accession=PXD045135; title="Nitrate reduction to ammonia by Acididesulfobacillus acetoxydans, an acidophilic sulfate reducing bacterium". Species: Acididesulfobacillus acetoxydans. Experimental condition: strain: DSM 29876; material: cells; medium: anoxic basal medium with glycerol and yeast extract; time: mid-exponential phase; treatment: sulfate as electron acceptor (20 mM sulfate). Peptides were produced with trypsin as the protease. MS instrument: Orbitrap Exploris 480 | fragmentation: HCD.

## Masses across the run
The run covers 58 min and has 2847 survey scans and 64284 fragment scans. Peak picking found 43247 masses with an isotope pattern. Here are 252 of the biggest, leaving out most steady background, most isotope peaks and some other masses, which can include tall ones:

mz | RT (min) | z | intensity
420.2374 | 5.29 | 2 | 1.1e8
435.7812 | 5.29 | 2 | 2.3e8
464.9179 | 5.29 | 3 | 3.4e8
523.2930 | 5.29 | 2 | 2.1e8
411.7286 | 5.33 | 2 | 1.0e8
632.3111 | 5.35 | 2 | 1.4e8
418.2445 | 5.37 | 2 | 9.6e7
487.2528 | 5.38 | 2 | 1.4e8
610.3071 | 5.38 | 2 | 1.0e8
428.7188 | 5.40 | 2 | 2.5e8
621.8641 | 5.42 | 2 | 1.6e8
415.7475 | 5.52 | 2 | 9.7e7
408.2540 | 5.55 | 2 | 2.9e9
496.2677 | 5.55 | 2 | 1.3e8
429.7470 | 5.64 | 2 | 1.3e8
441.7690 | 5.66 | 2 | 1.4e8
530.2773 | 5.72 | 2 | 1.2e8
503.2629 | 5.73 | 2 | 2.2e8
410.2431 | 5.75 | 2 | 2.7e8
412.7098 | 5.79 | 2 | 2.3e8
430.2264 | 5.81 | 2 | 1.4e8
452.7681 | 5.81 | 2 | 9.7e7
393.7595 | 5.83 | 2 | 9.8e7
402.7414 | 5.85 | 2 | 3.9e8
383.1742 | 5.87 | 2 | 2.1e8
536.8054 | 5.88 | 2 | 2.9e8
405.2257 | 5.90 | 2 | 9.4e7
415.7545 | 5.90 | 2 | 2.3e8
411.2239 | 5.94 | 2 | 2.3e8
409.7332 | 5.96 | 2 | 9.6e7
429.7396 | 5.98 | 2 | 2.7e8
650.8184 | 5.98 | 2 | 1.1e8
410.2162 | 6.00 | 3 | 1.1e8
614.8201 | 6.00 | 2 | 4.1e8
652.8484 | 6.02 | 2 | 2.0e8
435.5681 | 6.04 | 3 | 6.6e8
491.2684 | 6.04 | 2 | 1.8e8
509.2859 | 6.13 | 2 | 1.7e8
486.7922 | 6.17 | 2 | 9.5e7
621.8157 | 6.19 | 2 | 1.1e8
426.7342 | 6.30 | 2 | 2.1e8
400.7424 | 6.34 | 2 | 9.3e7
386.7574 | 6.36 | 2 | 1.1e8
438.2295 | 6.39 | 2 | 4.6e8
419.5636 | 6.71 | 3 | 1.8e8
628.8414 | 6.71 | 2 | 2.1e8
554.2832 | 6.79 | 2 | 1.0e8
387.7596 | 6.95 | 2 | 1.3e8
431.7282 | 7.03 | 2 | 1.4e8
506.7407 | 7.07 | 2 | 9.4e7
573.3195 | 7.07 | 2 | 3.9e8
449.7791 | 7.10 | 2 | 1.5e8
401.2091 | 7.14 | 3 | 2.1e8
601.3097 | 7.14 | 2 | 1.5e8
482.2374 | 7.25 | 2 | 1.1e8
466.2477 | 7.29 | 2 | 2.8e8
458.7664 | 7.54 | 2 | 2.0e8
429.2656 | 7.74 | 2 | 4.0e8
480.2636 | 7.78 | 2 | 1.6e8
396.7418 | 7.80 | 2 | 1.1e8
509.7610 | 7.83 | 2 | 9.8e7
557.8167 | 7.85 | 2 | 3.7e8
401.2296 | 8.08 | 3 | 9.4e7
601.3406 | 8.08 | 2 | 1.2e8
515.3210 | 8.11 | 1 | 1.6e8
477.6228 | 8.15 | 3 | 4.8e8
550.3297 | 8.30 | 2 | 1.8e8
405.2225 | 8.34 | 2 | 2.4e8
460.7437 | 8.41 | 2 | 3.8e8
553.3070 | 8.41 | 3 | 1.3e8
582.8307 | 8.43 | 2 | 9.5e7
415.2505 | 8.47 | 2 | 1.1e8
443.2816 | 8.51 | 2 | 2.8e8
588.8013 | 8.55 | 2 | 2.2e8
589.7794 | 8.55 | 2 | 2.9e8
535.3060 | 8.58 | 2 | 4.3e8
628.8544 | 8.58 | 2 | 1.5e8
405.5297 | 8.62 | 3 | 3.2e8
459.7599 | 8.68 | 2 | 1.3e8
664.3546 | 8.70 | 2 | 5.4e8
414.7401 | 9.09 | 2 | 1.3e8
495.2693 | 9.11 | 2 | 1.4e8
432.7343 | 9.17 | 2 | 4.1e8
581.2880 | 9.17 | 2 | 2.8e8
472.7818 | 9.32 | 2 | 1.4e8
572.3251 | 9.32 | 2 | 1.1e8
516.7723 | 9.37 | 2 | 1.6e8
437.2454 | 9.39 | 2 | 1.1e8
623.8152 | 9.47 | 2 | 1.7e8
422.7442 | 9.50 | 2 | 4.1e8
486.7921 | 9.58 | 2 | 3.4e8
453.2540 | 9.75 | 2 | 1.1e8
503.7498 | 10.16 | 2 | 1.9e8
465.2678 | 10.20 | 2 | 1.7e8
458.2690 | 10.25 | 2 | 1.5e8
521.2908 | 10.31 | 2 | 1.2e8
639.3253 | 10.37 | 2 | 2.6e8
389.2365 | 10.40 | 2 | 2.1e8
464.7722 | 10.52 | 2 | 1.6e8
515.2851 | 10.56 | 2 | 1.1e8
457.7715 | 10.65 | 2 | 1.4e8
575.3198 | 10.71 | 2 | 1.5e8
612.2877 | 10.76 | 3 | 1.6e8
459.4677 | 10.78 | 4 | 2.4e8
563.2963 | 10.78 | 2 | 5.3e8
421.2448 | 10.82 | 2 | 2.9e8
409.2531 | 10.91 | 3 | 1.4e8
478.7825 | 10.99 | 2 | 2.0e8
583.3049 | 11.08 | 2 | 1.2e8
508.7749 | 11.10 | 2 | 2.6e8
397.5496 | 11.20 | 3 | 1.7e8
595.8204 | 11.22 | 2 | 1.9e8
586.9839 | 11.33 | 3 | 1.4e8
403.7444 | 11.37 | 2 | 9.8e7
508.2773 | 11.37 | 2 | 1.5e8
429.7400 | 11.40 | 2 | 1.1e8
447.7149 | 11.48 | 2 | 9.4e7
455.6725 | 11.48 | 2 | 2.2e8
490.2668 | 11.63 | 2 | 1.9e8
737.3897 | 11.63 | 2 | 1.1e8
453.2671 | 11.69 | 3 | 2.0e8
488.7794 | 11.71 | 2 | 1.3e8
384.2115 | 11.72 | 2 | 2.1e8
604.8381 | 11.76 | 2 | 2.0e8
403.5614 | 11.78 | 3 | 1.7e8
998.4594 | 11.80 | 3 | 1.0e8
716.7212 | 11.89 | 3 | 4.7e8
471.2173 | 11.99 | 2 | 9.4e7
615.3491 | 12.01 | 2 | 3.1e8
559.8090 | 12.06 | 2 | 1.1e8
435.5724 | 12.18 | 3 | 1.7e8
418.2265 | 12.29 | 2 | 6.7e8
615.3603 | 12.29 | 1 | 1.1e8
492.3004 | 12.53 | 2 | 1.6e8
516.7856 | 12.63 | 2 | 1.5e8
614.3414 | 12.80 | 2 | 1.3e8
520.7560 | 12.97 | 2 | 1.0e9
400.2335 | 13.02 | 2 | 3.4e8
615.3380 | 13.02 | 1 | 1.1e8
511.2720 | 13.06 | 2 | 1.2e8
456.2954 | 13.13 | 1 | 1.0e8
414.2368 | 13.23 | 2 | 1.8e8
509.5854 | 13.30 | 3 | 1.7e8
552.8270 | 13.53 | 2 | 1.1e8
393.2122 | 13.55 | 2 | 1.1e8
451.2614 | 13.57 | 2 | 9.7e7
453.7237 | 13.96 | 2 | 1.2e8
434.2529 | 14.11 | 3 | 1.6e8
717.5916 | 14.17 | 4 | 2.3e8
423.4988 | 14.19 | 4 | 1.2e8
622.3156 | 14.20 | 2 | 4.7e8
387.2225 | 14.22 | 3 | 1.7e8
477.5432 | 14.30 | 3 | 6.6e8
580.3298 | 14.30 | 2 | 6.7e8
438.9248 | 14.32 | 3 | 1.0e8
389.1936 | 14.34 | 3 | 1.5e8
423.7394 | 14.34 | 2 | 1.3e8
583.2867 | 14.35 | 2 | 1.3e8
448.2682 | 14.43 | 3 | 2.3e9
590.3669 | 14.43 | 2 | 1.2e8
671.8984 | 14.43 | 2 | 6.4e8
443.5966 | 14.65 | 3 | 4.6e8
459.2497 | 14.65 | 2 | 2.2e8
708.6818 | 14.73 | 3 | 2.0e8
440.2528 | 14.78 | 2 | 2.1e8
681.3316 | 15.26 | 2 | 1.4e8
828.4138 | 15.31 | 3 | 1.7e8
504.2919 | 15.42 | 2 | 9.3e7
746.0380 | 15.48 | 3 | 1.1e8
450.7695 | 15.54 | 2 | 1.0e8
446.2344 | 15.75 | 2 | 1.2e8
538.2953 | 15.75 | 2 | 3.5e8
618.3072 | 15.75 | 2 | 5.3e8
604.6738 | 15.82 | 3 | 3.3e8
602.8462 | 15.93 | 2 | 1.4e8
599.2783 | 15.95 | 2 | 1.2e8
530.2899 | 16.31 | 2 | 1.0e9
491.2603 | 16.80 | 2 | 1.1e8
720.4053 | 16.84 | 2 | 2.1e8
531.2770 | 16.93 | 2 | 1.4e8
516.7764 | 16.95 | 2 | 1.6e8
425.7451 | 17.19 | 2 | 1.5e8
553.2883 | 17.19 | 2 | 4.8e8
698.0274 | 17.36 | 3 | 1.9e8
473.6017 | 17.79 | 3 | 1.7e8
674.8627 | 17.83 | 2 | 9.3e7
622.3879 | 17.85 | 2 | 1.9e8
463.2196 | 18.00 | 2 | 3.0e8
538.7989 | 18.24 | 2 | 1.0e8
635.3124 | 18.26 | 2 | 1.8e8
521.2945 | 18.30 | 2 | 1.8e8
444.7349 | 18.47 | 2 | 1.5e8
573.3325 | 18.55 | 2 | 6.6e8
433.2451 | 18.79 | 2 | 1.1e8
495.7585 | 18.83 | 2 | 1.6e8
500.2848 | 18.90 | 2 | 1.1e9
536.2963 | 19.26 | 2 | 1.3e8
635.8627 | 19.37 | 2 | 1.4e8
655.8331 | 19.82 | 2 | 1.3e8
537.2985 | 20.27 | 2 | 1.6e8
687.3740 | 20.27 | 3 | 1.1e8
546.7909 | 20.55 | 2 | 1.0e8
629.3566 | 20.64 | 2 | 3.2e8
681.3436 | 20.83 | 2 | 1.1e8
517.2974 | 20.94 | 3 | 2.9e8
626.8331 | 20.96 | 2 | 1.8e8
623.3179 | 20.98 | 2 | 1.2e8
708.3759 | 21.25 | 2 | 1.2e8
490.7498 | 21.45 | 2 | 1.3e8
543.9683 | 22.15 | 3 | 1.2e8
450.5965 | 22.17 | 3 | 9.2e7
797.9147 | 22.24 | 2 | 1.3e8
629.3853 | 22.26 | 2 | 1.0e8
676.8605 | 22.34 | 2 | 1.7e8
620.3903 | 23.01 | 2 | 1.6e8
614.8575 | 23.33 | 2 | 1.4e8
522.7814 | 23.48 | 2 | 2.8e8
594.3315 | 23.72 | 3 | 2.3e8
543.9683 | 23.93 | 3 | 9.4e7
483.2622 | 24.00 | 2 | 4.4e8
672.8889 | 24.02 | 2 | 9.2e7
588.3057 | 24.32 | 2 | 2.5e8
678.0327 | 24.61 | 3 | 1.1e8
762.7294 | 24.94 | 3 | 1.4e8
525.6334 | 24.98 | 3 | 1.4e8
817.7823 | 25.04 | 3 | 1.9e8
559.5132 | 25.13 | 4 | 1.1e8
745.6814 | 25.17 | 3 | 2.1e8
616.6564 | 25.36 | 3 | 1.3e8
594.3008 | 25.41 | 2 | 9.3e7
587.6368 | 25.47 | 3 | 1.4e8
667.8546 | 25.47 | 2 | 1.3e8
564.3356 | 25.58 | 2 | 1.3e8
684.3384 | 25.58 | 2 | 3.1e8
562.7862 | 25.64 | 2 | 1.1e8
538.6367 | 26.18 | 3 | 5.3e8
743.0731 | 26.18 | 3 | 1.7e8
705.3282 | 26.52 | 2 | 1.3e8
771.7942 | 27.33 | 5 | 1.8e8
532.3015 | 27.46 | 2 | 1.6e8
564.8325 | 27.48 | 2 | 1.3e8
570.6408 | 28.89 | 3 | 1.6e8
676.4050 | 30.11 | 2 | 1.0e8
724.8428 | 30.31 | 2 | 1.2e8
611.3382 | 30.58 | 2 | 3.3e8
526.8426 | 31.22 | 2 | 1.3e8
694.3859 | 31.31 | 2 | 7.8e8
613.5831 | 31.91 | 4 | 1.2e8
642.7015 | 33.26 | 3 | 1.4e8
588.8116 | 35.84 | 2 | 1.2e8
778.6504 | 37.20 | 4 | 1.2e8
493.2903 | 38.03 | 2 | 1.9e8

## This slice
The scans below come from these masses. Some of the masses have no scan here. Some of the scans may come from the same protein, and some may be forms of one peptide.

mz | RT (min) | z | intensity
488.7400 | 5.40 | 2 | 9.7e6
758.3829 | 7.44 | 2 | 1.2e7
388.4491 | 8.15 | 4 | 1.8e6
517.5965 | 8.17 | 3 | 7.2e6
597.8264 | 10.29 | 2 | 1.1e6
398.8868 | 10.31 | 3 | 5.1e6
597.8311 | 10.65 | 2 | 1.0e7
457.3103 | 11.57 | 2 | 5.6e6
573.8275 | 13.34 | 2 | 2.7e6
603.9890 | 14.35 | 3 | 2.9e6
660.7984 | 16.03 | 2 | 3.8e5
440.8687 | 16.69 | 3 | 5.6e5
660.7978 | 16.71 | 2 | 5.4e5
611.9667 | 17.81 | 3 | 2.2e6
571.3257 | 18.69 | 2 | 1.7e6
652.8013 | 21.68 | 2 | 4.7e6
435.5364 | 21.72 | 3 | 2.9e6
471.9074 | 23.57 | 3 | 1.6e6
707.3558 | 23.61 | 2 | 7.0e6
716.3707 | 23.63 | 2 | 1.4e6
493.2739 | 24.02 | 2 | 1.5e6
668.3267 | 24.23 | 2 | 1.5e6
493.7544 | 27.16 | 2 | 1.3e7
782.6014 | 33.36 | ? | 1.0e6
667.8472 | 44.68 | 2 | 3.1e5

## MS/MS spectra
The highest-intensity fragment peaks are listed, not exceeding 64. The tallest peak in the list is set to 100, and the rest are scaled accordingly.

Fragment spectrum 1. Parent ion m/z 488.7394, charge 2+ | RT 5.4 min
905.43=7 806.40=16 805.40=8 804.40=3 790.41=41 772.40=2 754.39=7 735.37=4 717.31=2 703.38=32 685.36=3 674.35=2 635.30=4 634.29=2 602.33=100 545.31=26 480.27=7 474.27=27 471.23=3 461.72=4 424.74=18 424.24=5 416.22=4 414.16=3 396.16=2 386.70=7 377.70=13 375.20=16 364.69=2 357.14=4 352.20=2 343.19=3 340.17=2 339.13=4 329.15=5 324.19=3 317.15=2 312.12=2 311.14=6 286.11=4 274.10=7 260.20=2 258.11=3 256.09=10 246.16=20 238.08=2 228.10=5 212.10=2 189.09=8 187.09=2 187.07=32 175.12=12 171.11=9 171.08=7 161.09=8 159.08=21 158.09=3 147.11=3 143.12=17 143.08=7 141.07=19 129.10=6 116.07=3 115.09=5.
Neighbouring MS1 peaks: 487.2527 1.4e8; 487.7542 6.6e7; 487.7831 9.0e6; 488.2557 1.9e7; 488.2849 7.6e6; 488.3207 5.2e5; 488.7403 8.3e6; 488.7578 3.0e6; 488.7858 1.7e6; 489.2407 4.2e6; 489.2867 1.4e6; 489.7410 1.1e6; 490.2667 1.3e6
Assignments: y1 +R at 175.12; y2 +A at 246.16; y3 +E at 375.20; y4 +V at 474.27; y5 +A at 545.31; y6 +G at 602.33; y7 +T at 703.38; y8 +S at 790.41; y9 +D at 905.43; b2 +AD at 187.07; b3 +S at 274.10; y1-NH3 at 158.09; y7-H2O at 685.36; y7-H2O²⁺ at 343.19; y8-H2O at 772.40; y8-H2O²⁺ at 386.70; b3-H2O at 256.09; b4-H2O at 357.14; b5-H2O at 414.16; a2 at 159.08; internal-AV-CO at 143.12; internal-ST-CO at 161.09; internal-ST-H2O at 171.08; internal-AV at 171.11; internal-ST at 189.09; internal-STGA at 317.15
Suggested sequence: ADSTGAVEAR - secure

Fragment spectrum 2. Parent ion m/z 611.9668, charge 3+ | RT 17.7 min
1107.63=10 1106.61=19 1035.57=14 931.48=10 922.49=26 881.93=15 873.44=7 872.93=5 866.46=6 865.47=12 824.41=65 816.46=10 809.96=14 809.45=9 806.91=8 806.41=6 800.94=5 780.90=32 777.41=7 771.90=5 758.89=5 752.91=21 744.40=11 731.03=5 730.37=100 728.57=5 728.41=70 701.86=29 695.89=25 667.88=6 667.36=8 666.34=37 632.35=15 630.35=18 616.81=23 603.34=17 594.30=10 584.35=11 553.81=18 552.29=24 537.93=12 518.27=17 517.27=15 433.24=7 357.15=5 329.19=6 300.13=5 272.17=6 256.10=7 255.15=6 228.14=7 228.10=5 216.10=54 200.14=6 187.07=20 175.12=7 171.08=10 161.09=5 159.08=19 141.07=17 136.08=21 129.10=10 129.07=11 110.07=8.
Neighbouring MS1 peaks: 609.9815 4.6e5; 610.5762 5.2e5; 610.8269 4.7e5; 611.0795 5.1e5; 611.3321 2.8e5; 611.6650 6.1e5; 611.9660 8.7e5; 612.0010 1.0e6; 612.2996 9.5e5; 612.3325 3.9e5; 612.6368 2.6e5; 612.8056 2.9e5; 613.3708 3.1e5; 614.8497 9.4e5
Assignments: y1 +R at 175.12; y2 +P at 272.17; y5 +NFV at 632.35; y9²⁺ at 552.29; y10²⁺ +E at 616.81; y11²⁺ +V at 666.34; y12²⁺ +A at 701.86; y13²⁺ +G at 730.37; y14²⁺ +T at 780.90; y15²⁺ +S at 824.41; y16²⁺ +D at 881.93; b2 +AD at 187.07; y2-NH3 at 255.15; y16-H2O²⁺ at 872.93; b3-H2O at 256.10; b4-H2O at 357.15; a2 at 159.08; internal-GA at 129.07; internal-GAV at 228.14; y16-H2O²⁺ iso1 at 873.44
Suggested sequence: ADSTGAVEAREDNFVPR - secure
Probably mixed in: TNLNGGAVALGHPIGASGAR, 3+, precursor 611.67. Ions: b2 at 216.10; y6 at 518.27; y8 at 728.41; y9 at 865.47; y10 at 922.49; y11 at 1035.57; y12 at 1106.61

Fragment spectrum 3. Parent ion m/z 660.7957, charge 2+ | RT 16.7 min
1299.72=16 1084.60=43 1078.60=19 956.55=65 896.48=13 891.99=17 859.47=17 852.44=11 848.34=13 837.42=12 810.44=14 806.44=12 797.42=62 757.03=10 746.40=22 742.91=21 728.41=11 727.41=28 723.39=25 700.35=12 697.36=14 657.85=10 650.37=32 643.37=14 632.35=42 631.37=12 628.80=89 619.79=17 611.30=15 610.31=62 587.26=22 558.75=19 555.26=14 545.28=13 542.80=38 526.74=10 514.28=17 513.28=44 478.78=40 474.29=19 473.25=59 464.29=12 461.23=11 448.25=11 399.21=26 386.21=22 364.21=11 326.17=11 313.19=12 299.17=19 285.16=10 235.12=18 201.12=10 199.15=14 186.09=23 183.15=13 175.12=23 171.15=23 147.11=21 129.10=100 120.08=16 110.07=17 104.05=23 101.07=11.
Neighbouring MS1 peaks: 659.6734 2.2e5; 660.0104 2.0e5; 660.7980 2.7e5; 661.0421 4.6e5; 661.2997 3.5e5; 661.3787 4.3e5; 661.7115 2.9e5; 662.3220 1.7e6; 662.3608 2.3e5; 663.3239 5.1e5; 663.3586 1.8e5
Assignments: y1 +R at 175.12; y3 +PN at 386.21; y4 +S at 473.25; y5 +H at 610.31; y6 +I at 723.39; y9²⁺ +MDM[Oxidation] at 558.75; y10²⁺ +G at 587.26; b7 at 848.34; y10-CH4SO²⁺ at 555.26; precursor-CH4SO²⁺ at 628.80; M immonium at 104.05; H immonium at 110.07; F immonium at 120.08
Suggested sequence: FGMDM[Oxidation]IHSPNR - uncertain; else FGM[Oxidation]DMIHSPNR - uncertain
The fragments leave the site open.

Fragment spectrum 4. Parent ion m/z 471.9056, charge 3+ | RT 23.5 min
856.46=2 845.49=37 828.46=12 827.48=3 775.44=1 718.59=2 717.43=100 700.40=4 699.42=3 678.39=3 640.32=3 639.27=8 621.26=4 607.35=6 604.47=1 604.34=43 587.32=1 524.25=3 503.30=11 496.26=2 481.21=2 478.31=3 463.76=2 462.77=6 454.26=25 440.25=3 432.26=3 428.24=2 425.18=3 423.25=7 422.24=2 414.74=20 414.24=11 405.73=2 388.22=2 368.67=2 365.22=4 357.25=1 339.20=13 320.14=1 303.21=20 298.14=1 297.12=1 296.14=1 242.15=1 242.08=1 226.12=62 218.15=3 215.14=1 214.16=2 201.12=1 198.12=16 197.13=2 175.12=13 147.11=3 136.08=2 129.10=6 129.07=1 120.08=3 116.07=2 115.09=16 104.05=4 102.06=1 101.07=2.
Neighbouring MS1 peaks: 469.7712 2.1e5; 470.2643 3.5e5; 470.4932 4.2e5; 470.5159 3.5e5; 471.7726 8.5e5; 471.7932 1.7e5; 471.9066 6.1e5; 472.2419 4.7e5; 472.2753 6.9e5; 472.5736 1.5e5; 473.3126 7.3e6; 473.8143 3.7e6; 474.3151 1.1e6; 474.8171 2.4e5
Assignments: y1 +K at 147.11; y2 +A at 218.15; y3 +F at 365.22; y4 +I at 478.31; y5 +E at 607.35; y6 +A at 678.39; y7 +P at 775.44; y7²⁺ at 388.22; b3 +TGH at 296.14; b4 +E at 425.18; b5 +V at 524.25; b6 +D at 639.27; b6²⁺ at 320.14; b7²⁺ +P at 368.67; y1-H2O at 129.10; y2-NH3 at 201.12; b6-H2O at 621.26; a5 at 496.26; E immonium at 102.06; F immonium at 120.08
Suggested sequence: TGHEVDPAEIFAK - probable

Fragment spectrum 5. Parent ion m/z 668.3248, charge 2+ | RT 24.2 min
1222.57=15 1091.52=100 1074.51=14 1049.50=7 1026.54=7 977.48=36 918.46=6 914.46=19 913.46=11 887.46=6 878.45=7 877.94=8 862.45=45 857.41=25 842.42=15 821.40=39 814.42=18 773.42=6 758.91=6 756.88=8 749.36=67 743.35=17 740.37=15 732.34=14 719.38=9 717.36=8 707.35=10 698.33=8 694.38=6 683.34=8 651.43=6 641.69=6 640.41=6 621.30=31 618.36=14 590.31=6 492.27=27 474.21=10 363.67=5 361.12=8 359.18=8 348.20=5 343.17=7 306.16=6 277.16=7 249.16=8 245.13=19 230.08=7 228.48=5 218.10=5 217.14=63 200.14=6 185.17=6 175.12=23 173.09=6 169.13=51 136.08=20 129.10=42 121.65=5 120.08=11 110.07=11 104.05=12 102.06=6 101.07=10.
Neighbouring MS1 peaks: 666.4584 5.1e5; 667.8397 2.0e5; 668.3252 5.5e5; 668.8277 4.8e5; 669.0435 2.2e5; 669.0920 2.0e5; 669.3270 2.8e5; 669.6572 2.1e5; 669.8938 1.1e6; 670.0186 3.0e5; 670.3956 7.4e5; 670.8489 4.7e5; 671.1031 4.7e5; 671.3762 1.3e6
Assignments: y1 +R at 175.12; y2 +M at 306.16; y4 +SV at 492.27; y5 +E at 621.30; y6 +Q at 749.36; y7 +L at 862.45; y8 +D at 977.48; y9 +N at 1091.52; y10 +M at 1222.57; b2 +LM at 245.13; b3 +N at 359.18; b4 +D at 474.21; y6-NH3 at 732.34; y9-NH3 at 1074.51; b6-NH3 at 698.33; a2 at 217.14; internal-ND at 230.08; internal-NDL at 343.17; internal-MND at 361.12; Q immonium at 101.07; E immonium at 102.06; M immonium at 104.05
Suggested sequence: LMNDLQESVMR - secure

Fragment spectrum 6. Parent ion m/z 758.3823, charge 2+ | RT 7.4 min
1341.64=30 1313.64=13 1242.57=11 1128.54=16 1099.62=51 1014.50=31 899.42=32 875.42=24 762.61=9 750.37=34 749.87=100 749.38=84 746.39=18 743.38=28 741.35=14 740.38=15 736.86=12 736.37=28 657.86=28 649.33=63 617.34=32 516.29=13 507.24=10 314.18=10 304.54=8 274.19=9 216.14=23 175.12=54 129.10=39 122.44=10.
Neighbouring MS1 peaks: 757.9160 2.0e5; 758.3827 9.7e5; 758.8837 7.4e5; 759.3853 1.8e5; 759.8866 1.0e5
Assignments: y1 +R at 175.12; y2 +V at 274.19; y6 at 516.29; y7 +T at 617.34; y8 +E at 746.39; y9 +E at 875.42; b9 at 899.42; b12 +TGA at 1128.54; b14 +GG at 1242.57; b15 +V at 1341.64; y3-NH3 at 314.18; y10-NH3 at 1014.50; y13-NH3²⁺ at 649.33; precursor-H2O²⁺ at 749.38; precursor-NH3²⁺ at 749.87
Suggested sequence: GGSPSVREETGAGGVR - probable

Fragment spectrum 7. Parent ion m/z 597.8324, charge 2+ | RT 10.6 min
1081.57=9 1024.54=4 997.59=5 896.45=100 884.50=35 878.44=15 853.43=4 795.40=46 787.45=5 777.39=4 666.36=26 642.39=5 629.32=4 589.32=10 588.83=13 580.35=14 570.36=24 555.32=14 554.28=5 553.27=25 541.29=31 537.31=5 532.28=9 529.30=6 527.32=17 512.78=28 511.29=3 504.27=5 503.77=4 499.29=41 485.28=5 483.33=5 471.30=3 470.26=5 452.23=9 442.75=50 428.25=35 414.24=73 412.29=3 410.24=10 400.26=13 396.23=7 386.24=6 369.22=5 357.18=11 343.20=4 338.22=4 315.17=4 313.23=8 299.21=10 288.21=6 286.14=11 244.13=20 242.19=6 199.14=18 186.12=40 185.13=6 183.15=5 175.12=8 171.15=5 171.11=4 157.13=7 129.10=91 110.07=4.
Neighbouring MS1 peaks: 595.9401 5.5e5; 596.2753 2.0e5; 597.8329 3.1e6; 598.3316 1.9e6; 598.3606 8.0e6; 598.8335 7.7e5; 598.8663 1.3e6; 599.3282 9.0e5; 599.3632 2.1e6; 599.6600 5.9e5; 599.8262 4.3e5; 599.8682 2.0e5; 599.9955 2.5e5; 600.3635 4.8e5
Assignments: y1 +R at 175.12; y3 +YN at 452.23; y4 +T at 553.27; y5 +L at 666.36; y6 +E at 795.40; y7 +T at 896.45; y8 +K at 1024.54; y8²⁺ at 512.78; y9 +G at 1081.57; y9²⁺ at 541.29; b2 +LG at 171.11; b3 +K at 299.21; b4 +T at 400.26; b5 +E at 529.30; b6 +L at 642.39; y6-H2O at 777.39; y7-H2O at 878.44; y8-H2O²⁺ at 503.77; y8-NH3²⁺ at 504.27; y9-H2O²⁺ at 532.28; b5-H2O at 511.29; precursor-H2O²⁺ at 588.83; precursor-NH3²⁺ at 589.32
Suggested sequence: LGKTELTYNR - secure

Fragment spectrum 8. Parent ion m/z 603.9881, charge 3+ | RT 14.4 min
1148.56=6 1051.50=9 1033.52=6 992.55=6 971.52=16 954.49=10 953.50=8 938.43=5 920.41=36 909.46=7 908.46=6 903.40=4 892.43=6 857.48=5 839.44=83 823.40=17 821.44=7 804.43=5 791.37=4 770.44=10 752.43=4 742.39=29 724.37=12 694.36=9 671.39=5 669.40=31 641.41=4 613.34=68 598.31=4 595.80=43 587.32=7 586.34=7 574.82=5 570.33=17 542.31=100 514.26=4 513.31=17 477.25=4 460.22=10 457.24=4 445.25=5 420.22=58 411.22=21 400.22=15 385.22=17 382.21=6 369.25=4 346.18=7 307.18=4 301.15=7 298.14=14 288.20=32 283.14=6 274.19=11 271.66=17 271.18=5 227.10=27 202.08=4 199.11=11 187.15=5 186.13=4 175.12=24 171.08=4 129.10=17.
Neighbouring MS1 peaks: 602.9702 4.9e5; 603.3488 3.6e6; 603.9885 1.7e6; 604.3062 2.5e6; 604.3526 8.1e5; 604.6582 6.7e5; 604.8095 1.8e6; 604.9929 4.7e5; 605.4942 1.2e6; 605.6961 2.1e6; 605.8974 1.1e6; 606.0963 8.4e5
Assignments: y1 +R at 175.12; y3 +NG at 346.18; y4 +V at 445.25; y5 +P at 542.31; y5²⁺ at 271.66; y6 +A at 613.34; y6²⁺ at 307.18; y7 +E at 742.39; y8 +P at 839.44; y8²⁺ at 420.22; y9²⁺ +N at 477.25; b3 +DGK at 301.15; b4 +V at 400.22; b5 +I at 513.31; b6 +G at 570.33; b7 +V at 669.40; b8 +T at 770.44; b9 +S at 857.48; b10 +N at 971.52; y7-H2O at 724.37; y8-H2O at 821.44; y8-H2O²⁺ at 411.22; b3-H2O at 283.14; b4-H2O at 382.21; b10-NH3 at 954.49; a7 at 641.41; precursor-NH3³⁺ at 598.31; internal-GK at 186.13; internal-PE-CO at 199.11; internal-SN at 202.08; internal-PE at 227.10; internal-PEA at 298.14; internal-VIGV at 369.25
Suggested sequence: DGKVIGVTSNPEAPVNGR - secure
Probably mixed in: RLDEYGGELR, 2+, precursor 604.31. Ions: y2 at 288.20; b3 at 385.22; y6 at 694.36; b7 at 791.37; y7 at 823.40; y8 at 938.43

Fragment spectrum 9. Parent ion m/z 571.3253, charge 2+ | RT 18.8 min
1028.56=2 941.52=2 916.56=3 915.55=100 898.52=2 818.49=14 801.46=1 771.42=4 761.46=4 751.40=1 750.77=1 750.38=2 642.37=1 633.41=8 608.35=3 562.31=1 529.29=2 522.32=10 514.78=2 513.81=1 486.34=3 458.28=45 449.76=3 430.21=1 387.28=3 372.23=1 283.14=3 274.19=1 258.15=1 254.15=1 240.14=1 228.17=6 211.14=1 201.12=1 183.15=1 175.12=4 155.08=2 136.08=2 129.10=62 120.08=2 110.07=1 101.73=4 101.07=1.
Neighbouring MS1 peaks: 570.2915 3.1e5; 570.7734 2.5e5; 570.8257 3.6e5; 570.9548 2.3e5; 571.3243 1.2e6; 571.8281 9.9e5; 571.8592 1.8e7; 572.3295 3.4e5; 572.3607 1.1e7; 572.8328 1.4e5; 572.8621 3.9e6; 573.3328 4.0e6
Assignments: y1 +R at 175.12; y5 at 608.35; y6 +Y at 771.42; y8 +GL at 941.52; y9 +S at 1028.56; y9²⁺ at 514.78; b2 +LS at 201.12; b3 +G at 258.15; b3-H2O at 240.14; F immonium at 120.08; Y immonium at 136.08
Suggested sequence: LSGLYGTFKR - probable
Probably mixed in: VKPGQFVIVR, 2+, precursor 571.86. Ions: b2 at 228.17; y2 at 274.19; y3 at 387.28; y4 at 486.34; y5 at 633.41; y7 at 818.49; y8 at 915.55

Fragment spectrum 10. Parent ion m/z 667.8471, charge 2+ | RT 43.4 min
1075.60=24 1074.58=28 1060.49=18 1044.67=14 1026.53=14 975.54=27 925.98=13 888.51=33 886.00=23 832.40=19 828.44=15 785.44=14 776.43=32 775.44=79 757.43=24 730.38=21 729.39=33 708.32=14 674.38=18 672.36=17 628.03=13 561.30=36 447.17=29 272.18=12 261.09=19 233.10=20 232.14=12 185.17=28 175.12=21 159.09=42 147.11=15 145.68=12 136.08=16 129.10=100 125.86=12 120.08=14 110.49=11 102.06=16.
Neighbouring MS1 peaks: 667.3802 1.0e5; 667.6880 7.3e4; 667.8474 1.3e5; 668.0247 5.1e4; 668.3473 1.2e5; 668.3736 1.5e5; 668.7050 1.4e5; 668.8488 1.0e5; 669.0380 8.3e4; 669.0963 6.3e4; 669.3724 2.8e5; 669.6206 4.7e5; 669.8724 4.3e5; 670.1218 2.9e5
Assignments: y1 +R at 175.12; y2 +G at 232.14; y5 +TID at 561.30; y6 +L at 674.38; y7 +T at 775.44; y8 +I at 888.51; b2 +ME at 261.09; b3 +W at 447.17; y7-H2O at 757.43; a2 at 233.10; E immonium at 102.06; W immonium at 159.09
Suggested sequence: MEWITLTIDGR - secure

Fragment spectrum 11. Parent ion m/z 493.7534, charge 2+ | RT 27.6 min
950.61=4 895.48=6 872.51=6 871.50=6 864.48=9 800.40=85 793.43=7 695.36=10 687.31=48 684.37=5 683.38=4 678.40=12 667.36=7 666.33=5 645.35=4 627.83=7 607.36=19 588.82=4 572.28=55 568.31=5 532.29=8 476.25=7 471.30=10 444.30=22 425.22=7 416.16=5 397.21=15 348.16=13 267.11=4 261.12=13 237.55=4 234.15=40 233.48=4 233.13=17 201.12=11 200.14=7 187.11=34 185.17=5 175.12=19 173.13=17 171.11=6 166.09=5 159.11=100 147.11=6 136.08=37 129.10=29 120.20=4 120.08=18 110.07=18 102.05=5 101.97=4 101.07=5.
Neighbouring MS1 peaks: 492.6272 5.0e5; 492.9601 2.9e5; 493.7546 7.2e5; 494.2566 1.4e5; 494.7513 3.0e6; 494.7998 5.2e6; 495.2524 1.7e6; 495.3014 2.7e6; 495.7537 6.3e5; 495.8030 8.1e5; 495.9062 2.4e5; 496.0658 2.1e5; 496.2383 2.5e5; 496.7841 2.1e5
Assignments: y1 +R at 175.12; y3 +SY at 425.22; y4 +F at 572.28; y5 +D at 687.31; y6 +L at 800.40; b2 +SV at 187.11; b4-H2O at 397.21; a2 at 159.11; F immonium at 120.08; Y immonium at 136.08
Suggested sequence: SVLDFSYR - secure

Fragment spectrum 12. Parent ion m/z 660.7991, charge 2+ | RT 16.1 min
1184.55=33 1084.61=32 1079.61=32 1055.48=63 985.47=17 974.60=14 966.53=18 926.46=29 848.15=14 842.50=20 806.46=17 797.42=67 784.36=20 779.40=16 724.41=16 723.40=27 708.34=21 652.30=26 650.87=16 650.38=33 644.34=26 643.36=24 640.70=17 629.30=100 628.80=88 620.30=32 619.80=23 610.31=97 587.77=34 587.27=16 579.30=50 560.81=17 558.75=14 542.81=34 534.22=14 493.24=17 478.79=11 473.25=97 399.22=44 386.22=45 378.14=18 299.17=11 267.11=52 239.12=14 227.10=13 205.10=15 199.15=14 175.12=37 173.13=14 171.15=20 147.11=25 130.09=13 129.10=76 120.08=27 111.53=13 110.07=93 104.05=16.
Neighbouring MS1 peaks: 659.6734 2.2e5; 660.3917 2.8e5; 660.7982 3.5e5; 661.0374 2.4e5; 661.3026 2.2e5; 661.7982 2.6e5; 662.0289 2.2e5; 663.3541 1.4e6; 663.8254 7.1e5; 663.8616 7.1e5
Assignments: y1 +R at 175.12; y3 +PN at 386.22; y4 +S at 473.25; y5 +H at 610.31; y6 +I at 723.40; y8 +DM[Oxidation] at 985.47; y8²⁺ at 493.24; y9²⁺ +M at 558.75; y10²⁺ +G at 587.27; b2 +FG at 205.10; b7-CH4SO at 784.36; precursor-CH4SO²⁺ at 628.80; precursor-NH3²⁺ at 652.30; M immonium at 104.05; H immonium at 110.07; F immonium at 120.08; precursor-CH4SO²⁺ iso1 at 629.30
Suggested sequence: FGMDM[Oxidation]IHSPNR - secure

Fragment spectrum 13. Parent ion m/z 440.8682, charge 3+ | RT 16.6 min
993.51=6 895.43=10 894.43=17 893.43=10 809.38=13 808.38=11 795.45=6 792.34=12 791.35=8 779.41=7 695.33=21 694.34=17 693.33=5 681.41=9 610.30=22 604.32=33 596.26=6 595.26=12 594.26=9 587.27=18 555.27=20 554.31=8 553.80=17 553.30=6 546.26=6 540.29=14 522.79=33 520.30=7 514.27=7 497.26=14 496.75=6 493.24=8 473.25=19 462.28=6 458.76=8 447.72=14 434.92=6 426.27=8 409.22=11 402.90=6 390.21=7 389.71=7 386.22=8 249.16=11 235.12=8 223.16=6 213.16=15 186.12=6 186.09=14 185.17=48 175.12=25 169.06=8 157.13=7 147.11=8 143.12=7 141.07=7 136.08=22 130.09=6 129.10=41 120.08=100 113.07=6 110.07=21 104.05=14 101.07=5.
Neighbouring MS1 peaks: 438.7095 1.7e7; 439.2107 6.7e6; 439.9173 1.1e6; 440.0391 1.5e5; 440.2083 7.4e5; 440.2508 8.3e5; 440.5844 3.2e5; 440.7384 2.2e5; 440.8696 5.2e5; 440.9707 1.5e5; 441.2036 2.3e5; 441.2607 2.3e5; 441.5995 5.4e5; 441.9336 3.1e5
The same neutral mass as scan 12, at another charge. The peaks in common include that scan's y1, y3, y4, y5, y8²⁺ and y10²⁺.
Assignments: y1 +R at 175.12; y3 +PN at 386.22; y4 +S at 473.25; y5 +H at 610.30; y8²⁺ +DM[Oxidation]I at 493.24; y10²⁺ +GM at 587.27; y10-CH4SO²⁺ at 555.27; M immonium at 104.05; H immonium at 110.07; F immonium at 120.08
Suggested sequence: FGMDM[Oxidation]IHSPNR - favoured; else FGM[Oxidation]DMIHSPNR - outside chance
The fragments leave the site open.

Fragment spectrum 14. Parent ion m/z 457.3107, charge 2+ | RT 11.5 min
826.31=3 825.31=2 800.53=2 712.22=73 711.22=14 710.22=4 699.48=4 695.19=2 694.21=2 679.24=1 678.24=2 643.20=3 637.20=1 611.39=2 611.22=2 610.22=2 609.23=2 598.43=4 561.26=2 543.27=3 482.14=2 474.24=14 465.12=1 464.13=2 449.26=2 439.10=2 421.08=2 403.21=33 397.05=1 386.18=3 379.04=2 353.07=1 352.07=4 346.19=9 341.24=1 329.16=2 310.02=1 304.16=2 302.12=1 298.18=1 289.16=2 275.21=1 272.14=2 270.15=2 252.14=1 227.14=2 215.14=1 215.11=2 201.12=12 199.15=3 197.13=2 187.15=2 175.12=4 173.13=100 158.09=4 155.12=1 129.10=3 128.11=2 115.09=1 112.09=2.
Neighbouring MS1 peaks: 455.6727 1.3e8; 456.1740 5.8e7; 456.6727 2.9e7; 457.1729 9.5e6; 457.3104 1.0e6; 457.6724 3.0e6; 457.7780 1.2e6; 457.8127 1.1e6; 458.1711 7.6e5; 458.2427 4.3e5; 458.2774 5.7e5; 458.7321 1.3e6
Assignments: y2 +KK at 275.21; y5 +PLI at 598.43; y6 +T at 699.48; y7 +T at 800.53; b2 +LT at 215.14; y1-H2O at 129.10; y6-H2O²⁺ at 341.24; b2-H2O at 197.13; b3-H2O at 298.18; a2 at 187.15
Suggested sequence: LTTPLIKK - probable

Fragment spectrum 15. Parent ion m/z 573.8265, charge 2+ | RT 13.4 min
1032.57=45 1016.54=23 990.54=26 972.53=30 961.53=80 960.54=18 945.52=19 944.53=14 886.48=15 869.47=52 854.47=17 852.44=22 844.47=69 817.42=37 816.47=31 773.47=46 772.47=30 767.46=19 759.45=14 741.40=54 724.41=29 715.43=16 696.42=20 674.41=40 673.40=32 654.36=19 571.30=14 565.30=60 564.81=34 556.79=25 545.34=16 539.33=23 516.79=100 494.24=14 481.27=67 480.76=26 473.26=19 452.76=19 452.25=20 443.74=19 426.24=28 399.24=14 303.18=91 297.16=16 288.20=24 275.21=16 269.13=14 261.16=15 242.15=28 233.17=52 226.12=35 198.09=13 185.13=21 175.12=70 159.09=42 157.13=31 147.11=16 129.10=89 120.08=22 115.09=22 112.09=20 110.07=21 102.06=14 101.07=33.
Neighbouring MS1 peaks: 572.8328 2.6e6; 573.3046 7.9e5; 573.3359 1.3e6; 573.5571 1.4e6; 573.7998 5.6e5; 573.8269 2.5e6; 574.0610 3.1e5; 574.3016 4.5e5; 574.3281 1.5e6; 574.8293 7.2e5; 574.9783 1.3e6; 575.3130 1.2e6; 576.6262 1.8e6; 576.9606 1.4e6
Assignments: y1 +R at 175.12; y2 +Q at 303.18; y7 at 886.48; b2 +LF at 261.16; b6 at 715.43; b7 +E at 844.47; b8 +Q at 972.53; y4-NH3 at 571.30; y6-NH3 at 741.40; y7-NH3 at 869.47; y8-NH3 at 1016.54; a2 at 233.17; a7 at 816.47; a8 at 944.53; internal-IRE at 399.24; Q immonium at 101.07; E immonium at 102.06; R-NH3 immonium at 112.09; F immonium at 120.08
Suggested sequence: LFQGIREQR - probable

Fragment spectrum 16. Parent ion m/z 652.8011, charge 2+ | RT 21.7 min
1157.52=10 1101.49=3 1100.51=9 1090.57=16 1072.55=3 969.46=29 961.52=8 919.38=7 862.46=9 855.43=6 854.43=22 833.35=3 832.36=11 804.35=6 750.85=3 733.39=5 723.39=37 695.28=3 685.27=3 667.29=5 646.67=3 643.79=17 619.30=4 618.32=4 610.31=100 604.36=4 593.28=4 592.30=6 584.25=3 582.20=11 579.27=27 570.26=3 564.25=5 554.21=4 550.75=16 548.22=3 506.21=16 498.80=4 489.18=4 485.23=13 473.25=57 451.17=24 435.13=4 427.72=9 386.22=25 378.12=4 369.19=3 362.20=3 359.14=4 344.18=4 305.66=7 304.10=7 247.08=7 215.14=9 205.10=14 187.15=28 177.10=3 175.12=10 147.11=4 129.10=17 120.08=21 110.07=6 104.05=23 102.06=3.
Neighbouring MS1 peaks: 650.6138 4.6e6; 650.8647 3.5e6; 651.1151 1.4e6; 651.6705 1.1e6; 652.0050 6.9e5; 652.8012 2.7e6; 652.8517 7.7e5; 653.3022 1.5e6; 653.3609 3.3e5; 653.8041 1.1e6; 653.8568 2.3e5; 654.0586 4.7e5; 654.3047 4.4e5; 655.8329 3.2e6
Compared with scan 12, this peptide measures about 16.00 Da lighter. The peaks in common include scan 12's b2, y1, y3, y4, y5 and y6. Shifted by that mass, divided by the ion's charge: scan 12's y8 to 969.46, y8²⁺ to 485.23, y9²⁺ to 550.75, y10²⁺ to 579.27.
Assignments: y1 +R at 175.12; y3 +PN at 386.22; y4 +S at 473.25; y5 +H at 610.31; y5²⁺ at 305.66; y6 +I at 723.39; y6²⁺ at 362.20; y7 +M at 854.43; y7²⁺ at 427.72; y8 +D at 969.46; y8²⁺ at 485.23; y9 +M at 1100.51; y9²⁺ at 550.75; y10 +G at 1157.52; y10²⁺ at 579.27; b2 +FG at 205.10; b4 +MD at 451.17; b5 +M at 582.20; b7 +IH at 832.36; b8 +S at 919.38; y3-NH3 at 369.19; y5-H2O at 592.30; y5-NH3 at 593.28; y10-H2O²⁺ at 570.26; a2 at 177.10; a7 at 804.35; precursor-H2O²⁺ at 643.79; internal-MD at 247.08; internal-GMD at 304.10; internal-MDM at 378.12; M immonium at 104.05; H immonium at 110.07; F immonium at 120.08
Suggested sequence: FGMDMIHSPNR - secure

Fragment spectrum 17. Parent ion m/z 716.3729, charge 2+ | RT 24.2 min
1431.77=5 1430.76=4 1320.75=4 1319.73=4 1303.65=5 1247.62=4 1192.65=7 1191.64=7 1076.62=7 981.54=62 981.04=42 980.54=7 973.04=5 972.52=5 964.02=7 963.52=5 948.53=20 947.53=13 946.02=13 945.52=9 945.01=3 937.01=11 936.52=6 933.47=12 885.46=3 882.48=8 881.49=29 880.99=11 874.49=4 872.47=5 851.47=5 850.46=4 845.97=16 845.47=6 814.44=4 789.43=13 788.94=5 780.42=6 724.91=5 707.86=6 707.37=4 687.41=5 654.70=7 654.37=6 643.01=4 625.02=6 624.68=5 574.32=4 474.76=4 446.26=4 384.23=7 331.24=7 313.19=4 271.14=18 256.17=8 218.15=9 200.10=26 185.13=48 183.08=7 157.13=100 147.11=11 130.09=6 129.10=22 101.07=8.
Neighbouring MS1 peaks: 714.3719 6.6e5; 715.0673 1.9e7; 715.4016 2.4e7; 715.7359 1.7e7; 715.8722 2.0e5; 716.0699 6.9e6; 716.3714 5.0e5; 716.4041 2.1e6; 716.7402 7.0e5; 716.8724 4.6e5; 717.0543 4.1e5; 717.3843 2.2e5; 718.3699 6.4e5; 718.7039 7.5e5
Assignments: y9 at 933.47; y12 +NSL at 1247.62; b2 +AL at 185.13; a2 at 157.13; precursor-H2O²⁺ at 707.37; precursor-NH3²⁺ at 707.86
Suggested sequence: ALNSLGGTVDIDTR - uncertain
Probably mixed in: AIAQAIEQKDKPYLQDLAK, 3+, precursor 715.07. Ions: y1 at 147.11; y2 at 218.15; b3 at 256.17; y3 at 331.24; b4 at 384.23; y4 at 446.26; y5 at 574.32; y7 at 850.46; y8 at 947.53

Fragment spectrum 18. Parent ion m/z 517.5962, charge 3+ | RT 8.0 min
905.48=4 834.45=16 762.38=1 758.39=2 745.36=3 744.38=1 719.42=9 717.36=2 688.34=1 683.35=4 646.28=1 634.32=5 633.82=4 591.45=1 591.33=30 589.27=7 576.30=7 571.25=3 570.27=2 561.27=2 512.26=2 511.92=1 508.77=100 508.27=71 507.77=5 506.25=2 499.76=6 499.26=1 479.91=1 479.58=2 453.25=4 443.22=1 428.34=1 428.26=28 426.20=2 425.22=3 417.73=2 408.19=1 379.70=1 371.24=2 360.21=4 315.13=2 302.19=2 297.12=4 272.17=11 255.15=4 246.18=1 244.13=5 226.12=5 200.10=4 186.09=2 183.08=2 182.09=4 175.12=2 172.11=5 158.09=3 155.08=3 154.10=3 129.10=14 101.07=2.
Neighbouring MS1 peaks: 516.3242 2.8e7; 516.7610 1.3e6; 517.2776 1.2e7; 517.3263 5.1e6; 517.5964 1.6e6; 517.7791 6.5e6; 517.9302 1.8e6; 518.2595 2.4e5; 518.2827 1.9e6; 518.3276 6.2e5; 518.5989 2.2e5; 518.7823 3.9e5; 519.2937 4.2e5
Assignments: y1 +R at 175.12; y9²⁺ at 507.77; y10²⁺ +H at 576.30; y11²⁺ +D at 633.82; y12²⁺ +V at 683.35; y13³⁺ +A at 479.58; b2 +NA at 186.09; y9-NH3²⁺ at 499.26; a2 at 158.09; precursor-NH3³⁺ at 511.92; precursor-NH3³⁺ iso1 at 512.26; y11²⁺ iso1 at 634.32
Suggested sequence: NAVDHGIESPAERR - probable
Probably mixed in: QADKYGVPR, 2+, precursor 517.28. Ions: b2 at 200.10; y2 at 272.17; b3 at 315.13; y3 at 371.24; y4 at 428.26; y5 at 591.33; y6 at 719.42; b7 at 762.38; y7 at 834.45

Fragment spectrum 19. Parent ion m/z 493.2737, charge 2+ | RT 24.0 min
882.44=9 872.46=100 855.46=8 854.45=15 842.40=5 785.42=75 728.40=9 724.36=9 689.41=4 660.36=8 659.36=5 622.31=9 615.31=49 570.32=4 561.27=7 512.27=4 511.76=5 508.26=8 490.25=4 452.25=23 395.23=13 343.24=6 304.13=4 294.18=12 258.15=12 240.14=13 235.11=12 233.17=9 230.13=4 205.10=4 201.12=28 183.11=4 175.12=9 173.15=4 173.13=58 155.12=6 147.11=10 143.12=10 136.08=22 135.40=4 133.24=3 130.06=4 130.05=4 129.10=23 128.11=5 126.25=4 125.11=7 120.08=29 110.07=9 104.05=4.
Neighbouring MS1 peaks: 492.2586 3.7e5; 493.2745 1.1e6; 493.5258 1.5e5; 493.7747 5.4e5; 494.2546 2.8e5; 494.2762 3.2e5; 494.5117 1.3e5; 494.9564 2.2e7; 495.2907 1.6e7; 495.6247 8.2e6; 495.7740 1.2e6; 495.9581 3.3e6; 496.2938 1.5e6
Compared with scan 9, this peptide measures about 156.10 Da lighter. The peaks in common include that scan's b2 and b3. Moved by the same mass: scan 9's y5 to 452.25 (y4 here), y6 to 615.31 (y5 here), y8 to 785.42 (y7 here), y9 to 872.46 (y8 here).
Assignments: y1 +K at 147.11; y2 +F at 294.18; y3 +T at 395.23; y4 +G at 452.25; y5 +Y at 615.31; y6 +L at 728.40; y7 +G at 785.42; y8 +S at 872.46; b2 +LS at 201.12; b3 +G at 258.15; y1-H2O at 129.10; y8-H2O at 854.45; b2-H2O at 183.11; b3-H2O at 240.14; a2 at 173.13; F immonium at 120.08; Y immonium at 136.08
Suggested sequence: LSGLYGTFK - secure

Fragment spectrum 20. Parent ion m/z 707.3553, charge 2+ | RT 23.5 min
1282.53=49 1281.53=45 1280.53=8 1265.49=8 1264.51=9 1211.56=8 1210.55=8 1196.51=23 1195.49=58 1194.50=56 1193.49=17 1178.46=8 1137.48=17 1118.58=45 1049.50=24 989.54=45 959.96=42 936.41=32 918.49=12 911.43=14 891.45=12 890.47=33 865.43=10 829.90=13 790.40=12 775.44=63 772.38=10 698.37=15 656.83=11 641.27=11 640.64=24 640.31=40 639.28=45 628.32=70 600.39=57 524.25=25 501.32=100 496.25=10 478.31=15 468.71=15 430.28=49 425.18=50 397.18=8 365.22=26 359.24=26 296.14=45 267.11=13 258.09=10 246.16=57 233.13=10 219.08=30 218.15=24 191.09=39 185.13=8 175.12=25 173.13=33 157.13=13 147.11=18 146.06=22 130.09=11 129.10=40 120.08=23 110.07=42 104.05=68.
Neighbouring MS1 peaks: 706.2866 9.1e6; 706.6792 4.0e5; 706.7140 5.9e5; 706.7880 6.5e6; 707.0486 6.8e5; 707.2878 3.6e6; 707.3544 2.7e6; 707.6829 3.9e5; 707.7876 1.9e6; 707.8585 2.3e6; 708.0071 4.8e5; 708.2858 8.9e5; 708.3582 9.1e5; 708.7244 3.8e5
Same neutral mass as scan 4, at another charge and at about the same time. Shared peaks include that scan's b4, b5, b6, y1, y2, y3, y4 and y7.
Assignments: y1 +K at 147.11; y2 +A at 218.15; y3 +F at 365.22; y4 +I at 478.31; y7 +PAE at 775.44; y8 +D at 890.47; y9 +V at 989.54; y10 +E at 1118.58; y11²⁺ +H at 628.32; y12²⁺ +G at 656.83; b3 +TGH at 296.14; b4 +E at 425.18; b5 +V at 524.25; b6 +D at 639.28; b9 +PAE at 936.41; b9²⁺ at 468.71; b10 +I at 1049.50; y1-H2O at 129.10; y1-NH3 at 130.09; a4 at 397.18; a5 at 496.25; H immonium at 110.07; F immonium at 120.08
Suggested sequence: TGHEVDPAEIFAK - secure

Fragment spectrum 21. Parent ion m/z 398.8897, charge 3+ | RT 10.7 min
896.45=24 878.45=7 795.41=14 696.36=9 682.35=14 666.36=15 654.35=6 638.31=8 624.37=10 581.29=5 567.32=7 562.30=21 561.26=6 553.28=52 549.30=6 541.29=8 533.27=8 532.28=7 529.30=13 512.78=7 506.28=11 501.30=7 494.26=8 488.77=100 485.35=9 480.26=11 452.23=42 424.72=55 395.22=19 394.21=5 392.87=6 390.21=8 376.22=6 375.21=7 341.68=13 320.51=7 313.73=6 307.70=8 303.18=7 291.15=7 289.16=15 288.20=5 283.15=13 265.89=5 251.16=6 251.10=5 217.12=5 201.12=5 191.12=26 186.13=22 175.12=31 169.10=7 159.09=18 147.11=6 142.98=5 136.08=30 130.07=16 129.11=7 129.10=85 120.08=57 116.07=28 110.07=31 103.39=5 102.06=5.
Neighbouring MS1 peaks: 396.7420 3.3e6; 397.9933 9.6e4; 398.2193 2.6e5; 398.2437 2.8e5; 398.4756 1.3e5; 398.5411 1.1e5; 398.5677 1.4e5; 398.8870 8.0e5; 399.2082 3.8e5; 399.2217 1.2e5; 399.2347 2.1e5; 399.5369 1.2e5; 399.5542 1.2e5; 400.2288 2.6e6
The same neutral mass as scan 7, in a different charge state and at about the same time. Recurring here: scan 7's y1, y3, y4, y5, y6, y7, y8²⁺ and y9²⁺.
Assignments: y1 +R at 175.12; y2 +N at 289.16; y3 +Y at 452.23; y4 +T at 553.28; y5 +L at 666.36; y6 +E at 795.41; y7 +T at 896.45; y8²⁺ +K at 512.78; y9²⁺ +G at 541.29; b5 at 529.30; y7-H2O at 878.45; y9-H2O²⁺ at 532.28; b6-H2O at 624.37; E immonium at 102.06; R immonium at 129.11; Y immonium at 136.08
Suggested sequence: LGKTELTYNR - secure

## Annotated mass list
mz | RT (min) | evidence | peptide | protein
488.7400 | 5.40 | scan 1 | ADSTGAVEAR | Chemotaxis protein CheA (A0A8S0VYF8)
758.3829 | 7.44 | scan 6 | GGSPSVREETGAGGVR | Chemotaxis protein CheA (A0A8S0VYF8)
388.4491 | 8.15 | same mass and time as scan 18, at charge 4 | NAVDHGIESPAERR | Chemotaxis protein CheA (A0A8S0VYF8)
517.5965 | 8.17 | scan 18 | NAVDHGIESPAERR | Chemotaxis protein CheA (A0A8S0VYF8)
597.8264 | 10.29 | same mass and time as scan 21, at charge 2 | LGKTELTYNR | Mitochondrial-processing peptidase subunit beta (A0A8S0W9E5)
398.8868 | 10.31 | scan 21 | LGKTELTYNR | Mitochondrial-processing peptidase subunit beta (A0A8S0W9E5)
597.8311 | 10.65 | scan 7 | LGKTELTYNR | Mitochondrial-processing peptidase subunit beta (A0A8S0W9E5)
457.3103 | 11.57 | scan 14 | LTTPLIKK | NADH-quinone oxidoreductase subunit G 2 (A0A8S0VWC8)
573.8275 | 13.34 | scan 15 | LFQGIREQR | Mitochondrial-processing peptidase subunit beta (A0A8S0W9E5)
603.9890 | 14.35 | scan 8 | DGKVIGVTSNPEAPVNGR | NADH-quinone oxidoreductase subunit G 2 (A0A8S0VWC8)
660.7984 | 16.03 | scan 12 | FGMDM[Oxidation]IHSPNR | NADH-quinone oxidoreductase subunit G 2 (A0A8S0VWC8)
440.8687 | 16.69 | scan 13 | FGMDM[Oxidation]IHSPNR (site uncertain) | NADH-quinone oxidoreductase subunit G 2 (A0A8S0VWC8)
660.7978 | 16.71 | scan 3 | FGMDM[Oxidation]IHSPNR (site uncertain) | NADH-quinone oxidoreductase subunit G 2 (A0A8S0VWC8)
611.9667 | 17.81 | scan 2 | ADSTGAVEAREDNFVPR | Chemotaxis protein CheA (A0A8S0VYF8)
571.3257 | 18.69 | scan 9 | LSGLYGTFKR | Mitochondrial-processing peptidase subunit beta (A0A8S0W9E5)
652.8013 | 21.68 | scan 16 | FGMDMIHSPNR | NADH-quinone oxidoreductase subunit G 2 (A0A8S0VWC8)
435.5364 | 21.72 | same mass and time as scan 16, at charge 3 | FGMDMIHSPNR | NADH-quinone oxidoreductase subunit G 2 (A0A8S0VWC8)
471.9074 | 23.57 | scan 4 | TGHEVDPAEIFAK | Mitochondrial-processing peptidase subunit beta (A0A8S0W9E5)
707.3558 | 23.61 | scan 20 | TGHEVDPAEIFAK | Mitochondrial-processing peptidase subunit beta (A0A8S0W9E5)
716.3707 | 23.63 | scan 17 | ALNSLGGTVDIDTR (uncertain) | Chemotaxis protein CheA (A0A8S0VYF8), if the peptide is right
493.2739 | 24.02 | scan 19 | LSGLYGTFK | Mitochondrial-processing peptidase subunit beta (A0A8S0W9E5)
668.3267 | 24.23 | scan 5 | LMNDLQESVMR | Chemotaxis protein CheA (A0A8S0VYF8)
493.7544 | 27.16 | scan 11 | SVLDFSYR | NADH-quinone oxidoreductase subunit G 2 (A0A8S0VWC8)
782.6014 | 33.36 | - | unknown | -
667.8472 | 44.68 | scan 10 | MEWITLTIDGR | NADH-quinone oxidoreductase subunit G 2 (A0A8S0VWC8)

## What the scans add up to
- Scans 1, 2, 5, 6 and 18: 5 peptides of Chemotaxis protein CheA (DEACI_0275, A0A8S0VYF8). These scans cover residues 136-151, 182-198, 400-410 and 467-480 of its 735 residues. Scan 17 may belong here too.
- Scans 3, 8, 10, 11, 12, 13, 14 and 16: 5 peptides of NADH-quinone oxidoreductase subunit G 2 (DEACI_0614, A0A8S0VWC8). These scans cover residues 1-11, 166-173, 243-260 and 268-286 of its 353 residues.
- Scans 4, 7, 9, 15, 19, 20 and 21: 5 peptides of Mitochondrial-processing peptidase subunit beta (DEACI_0968, A0A8S0W9E5). These scans cover residues 201-210, 270-278, 357-366 and 406-418 of its 422 residues.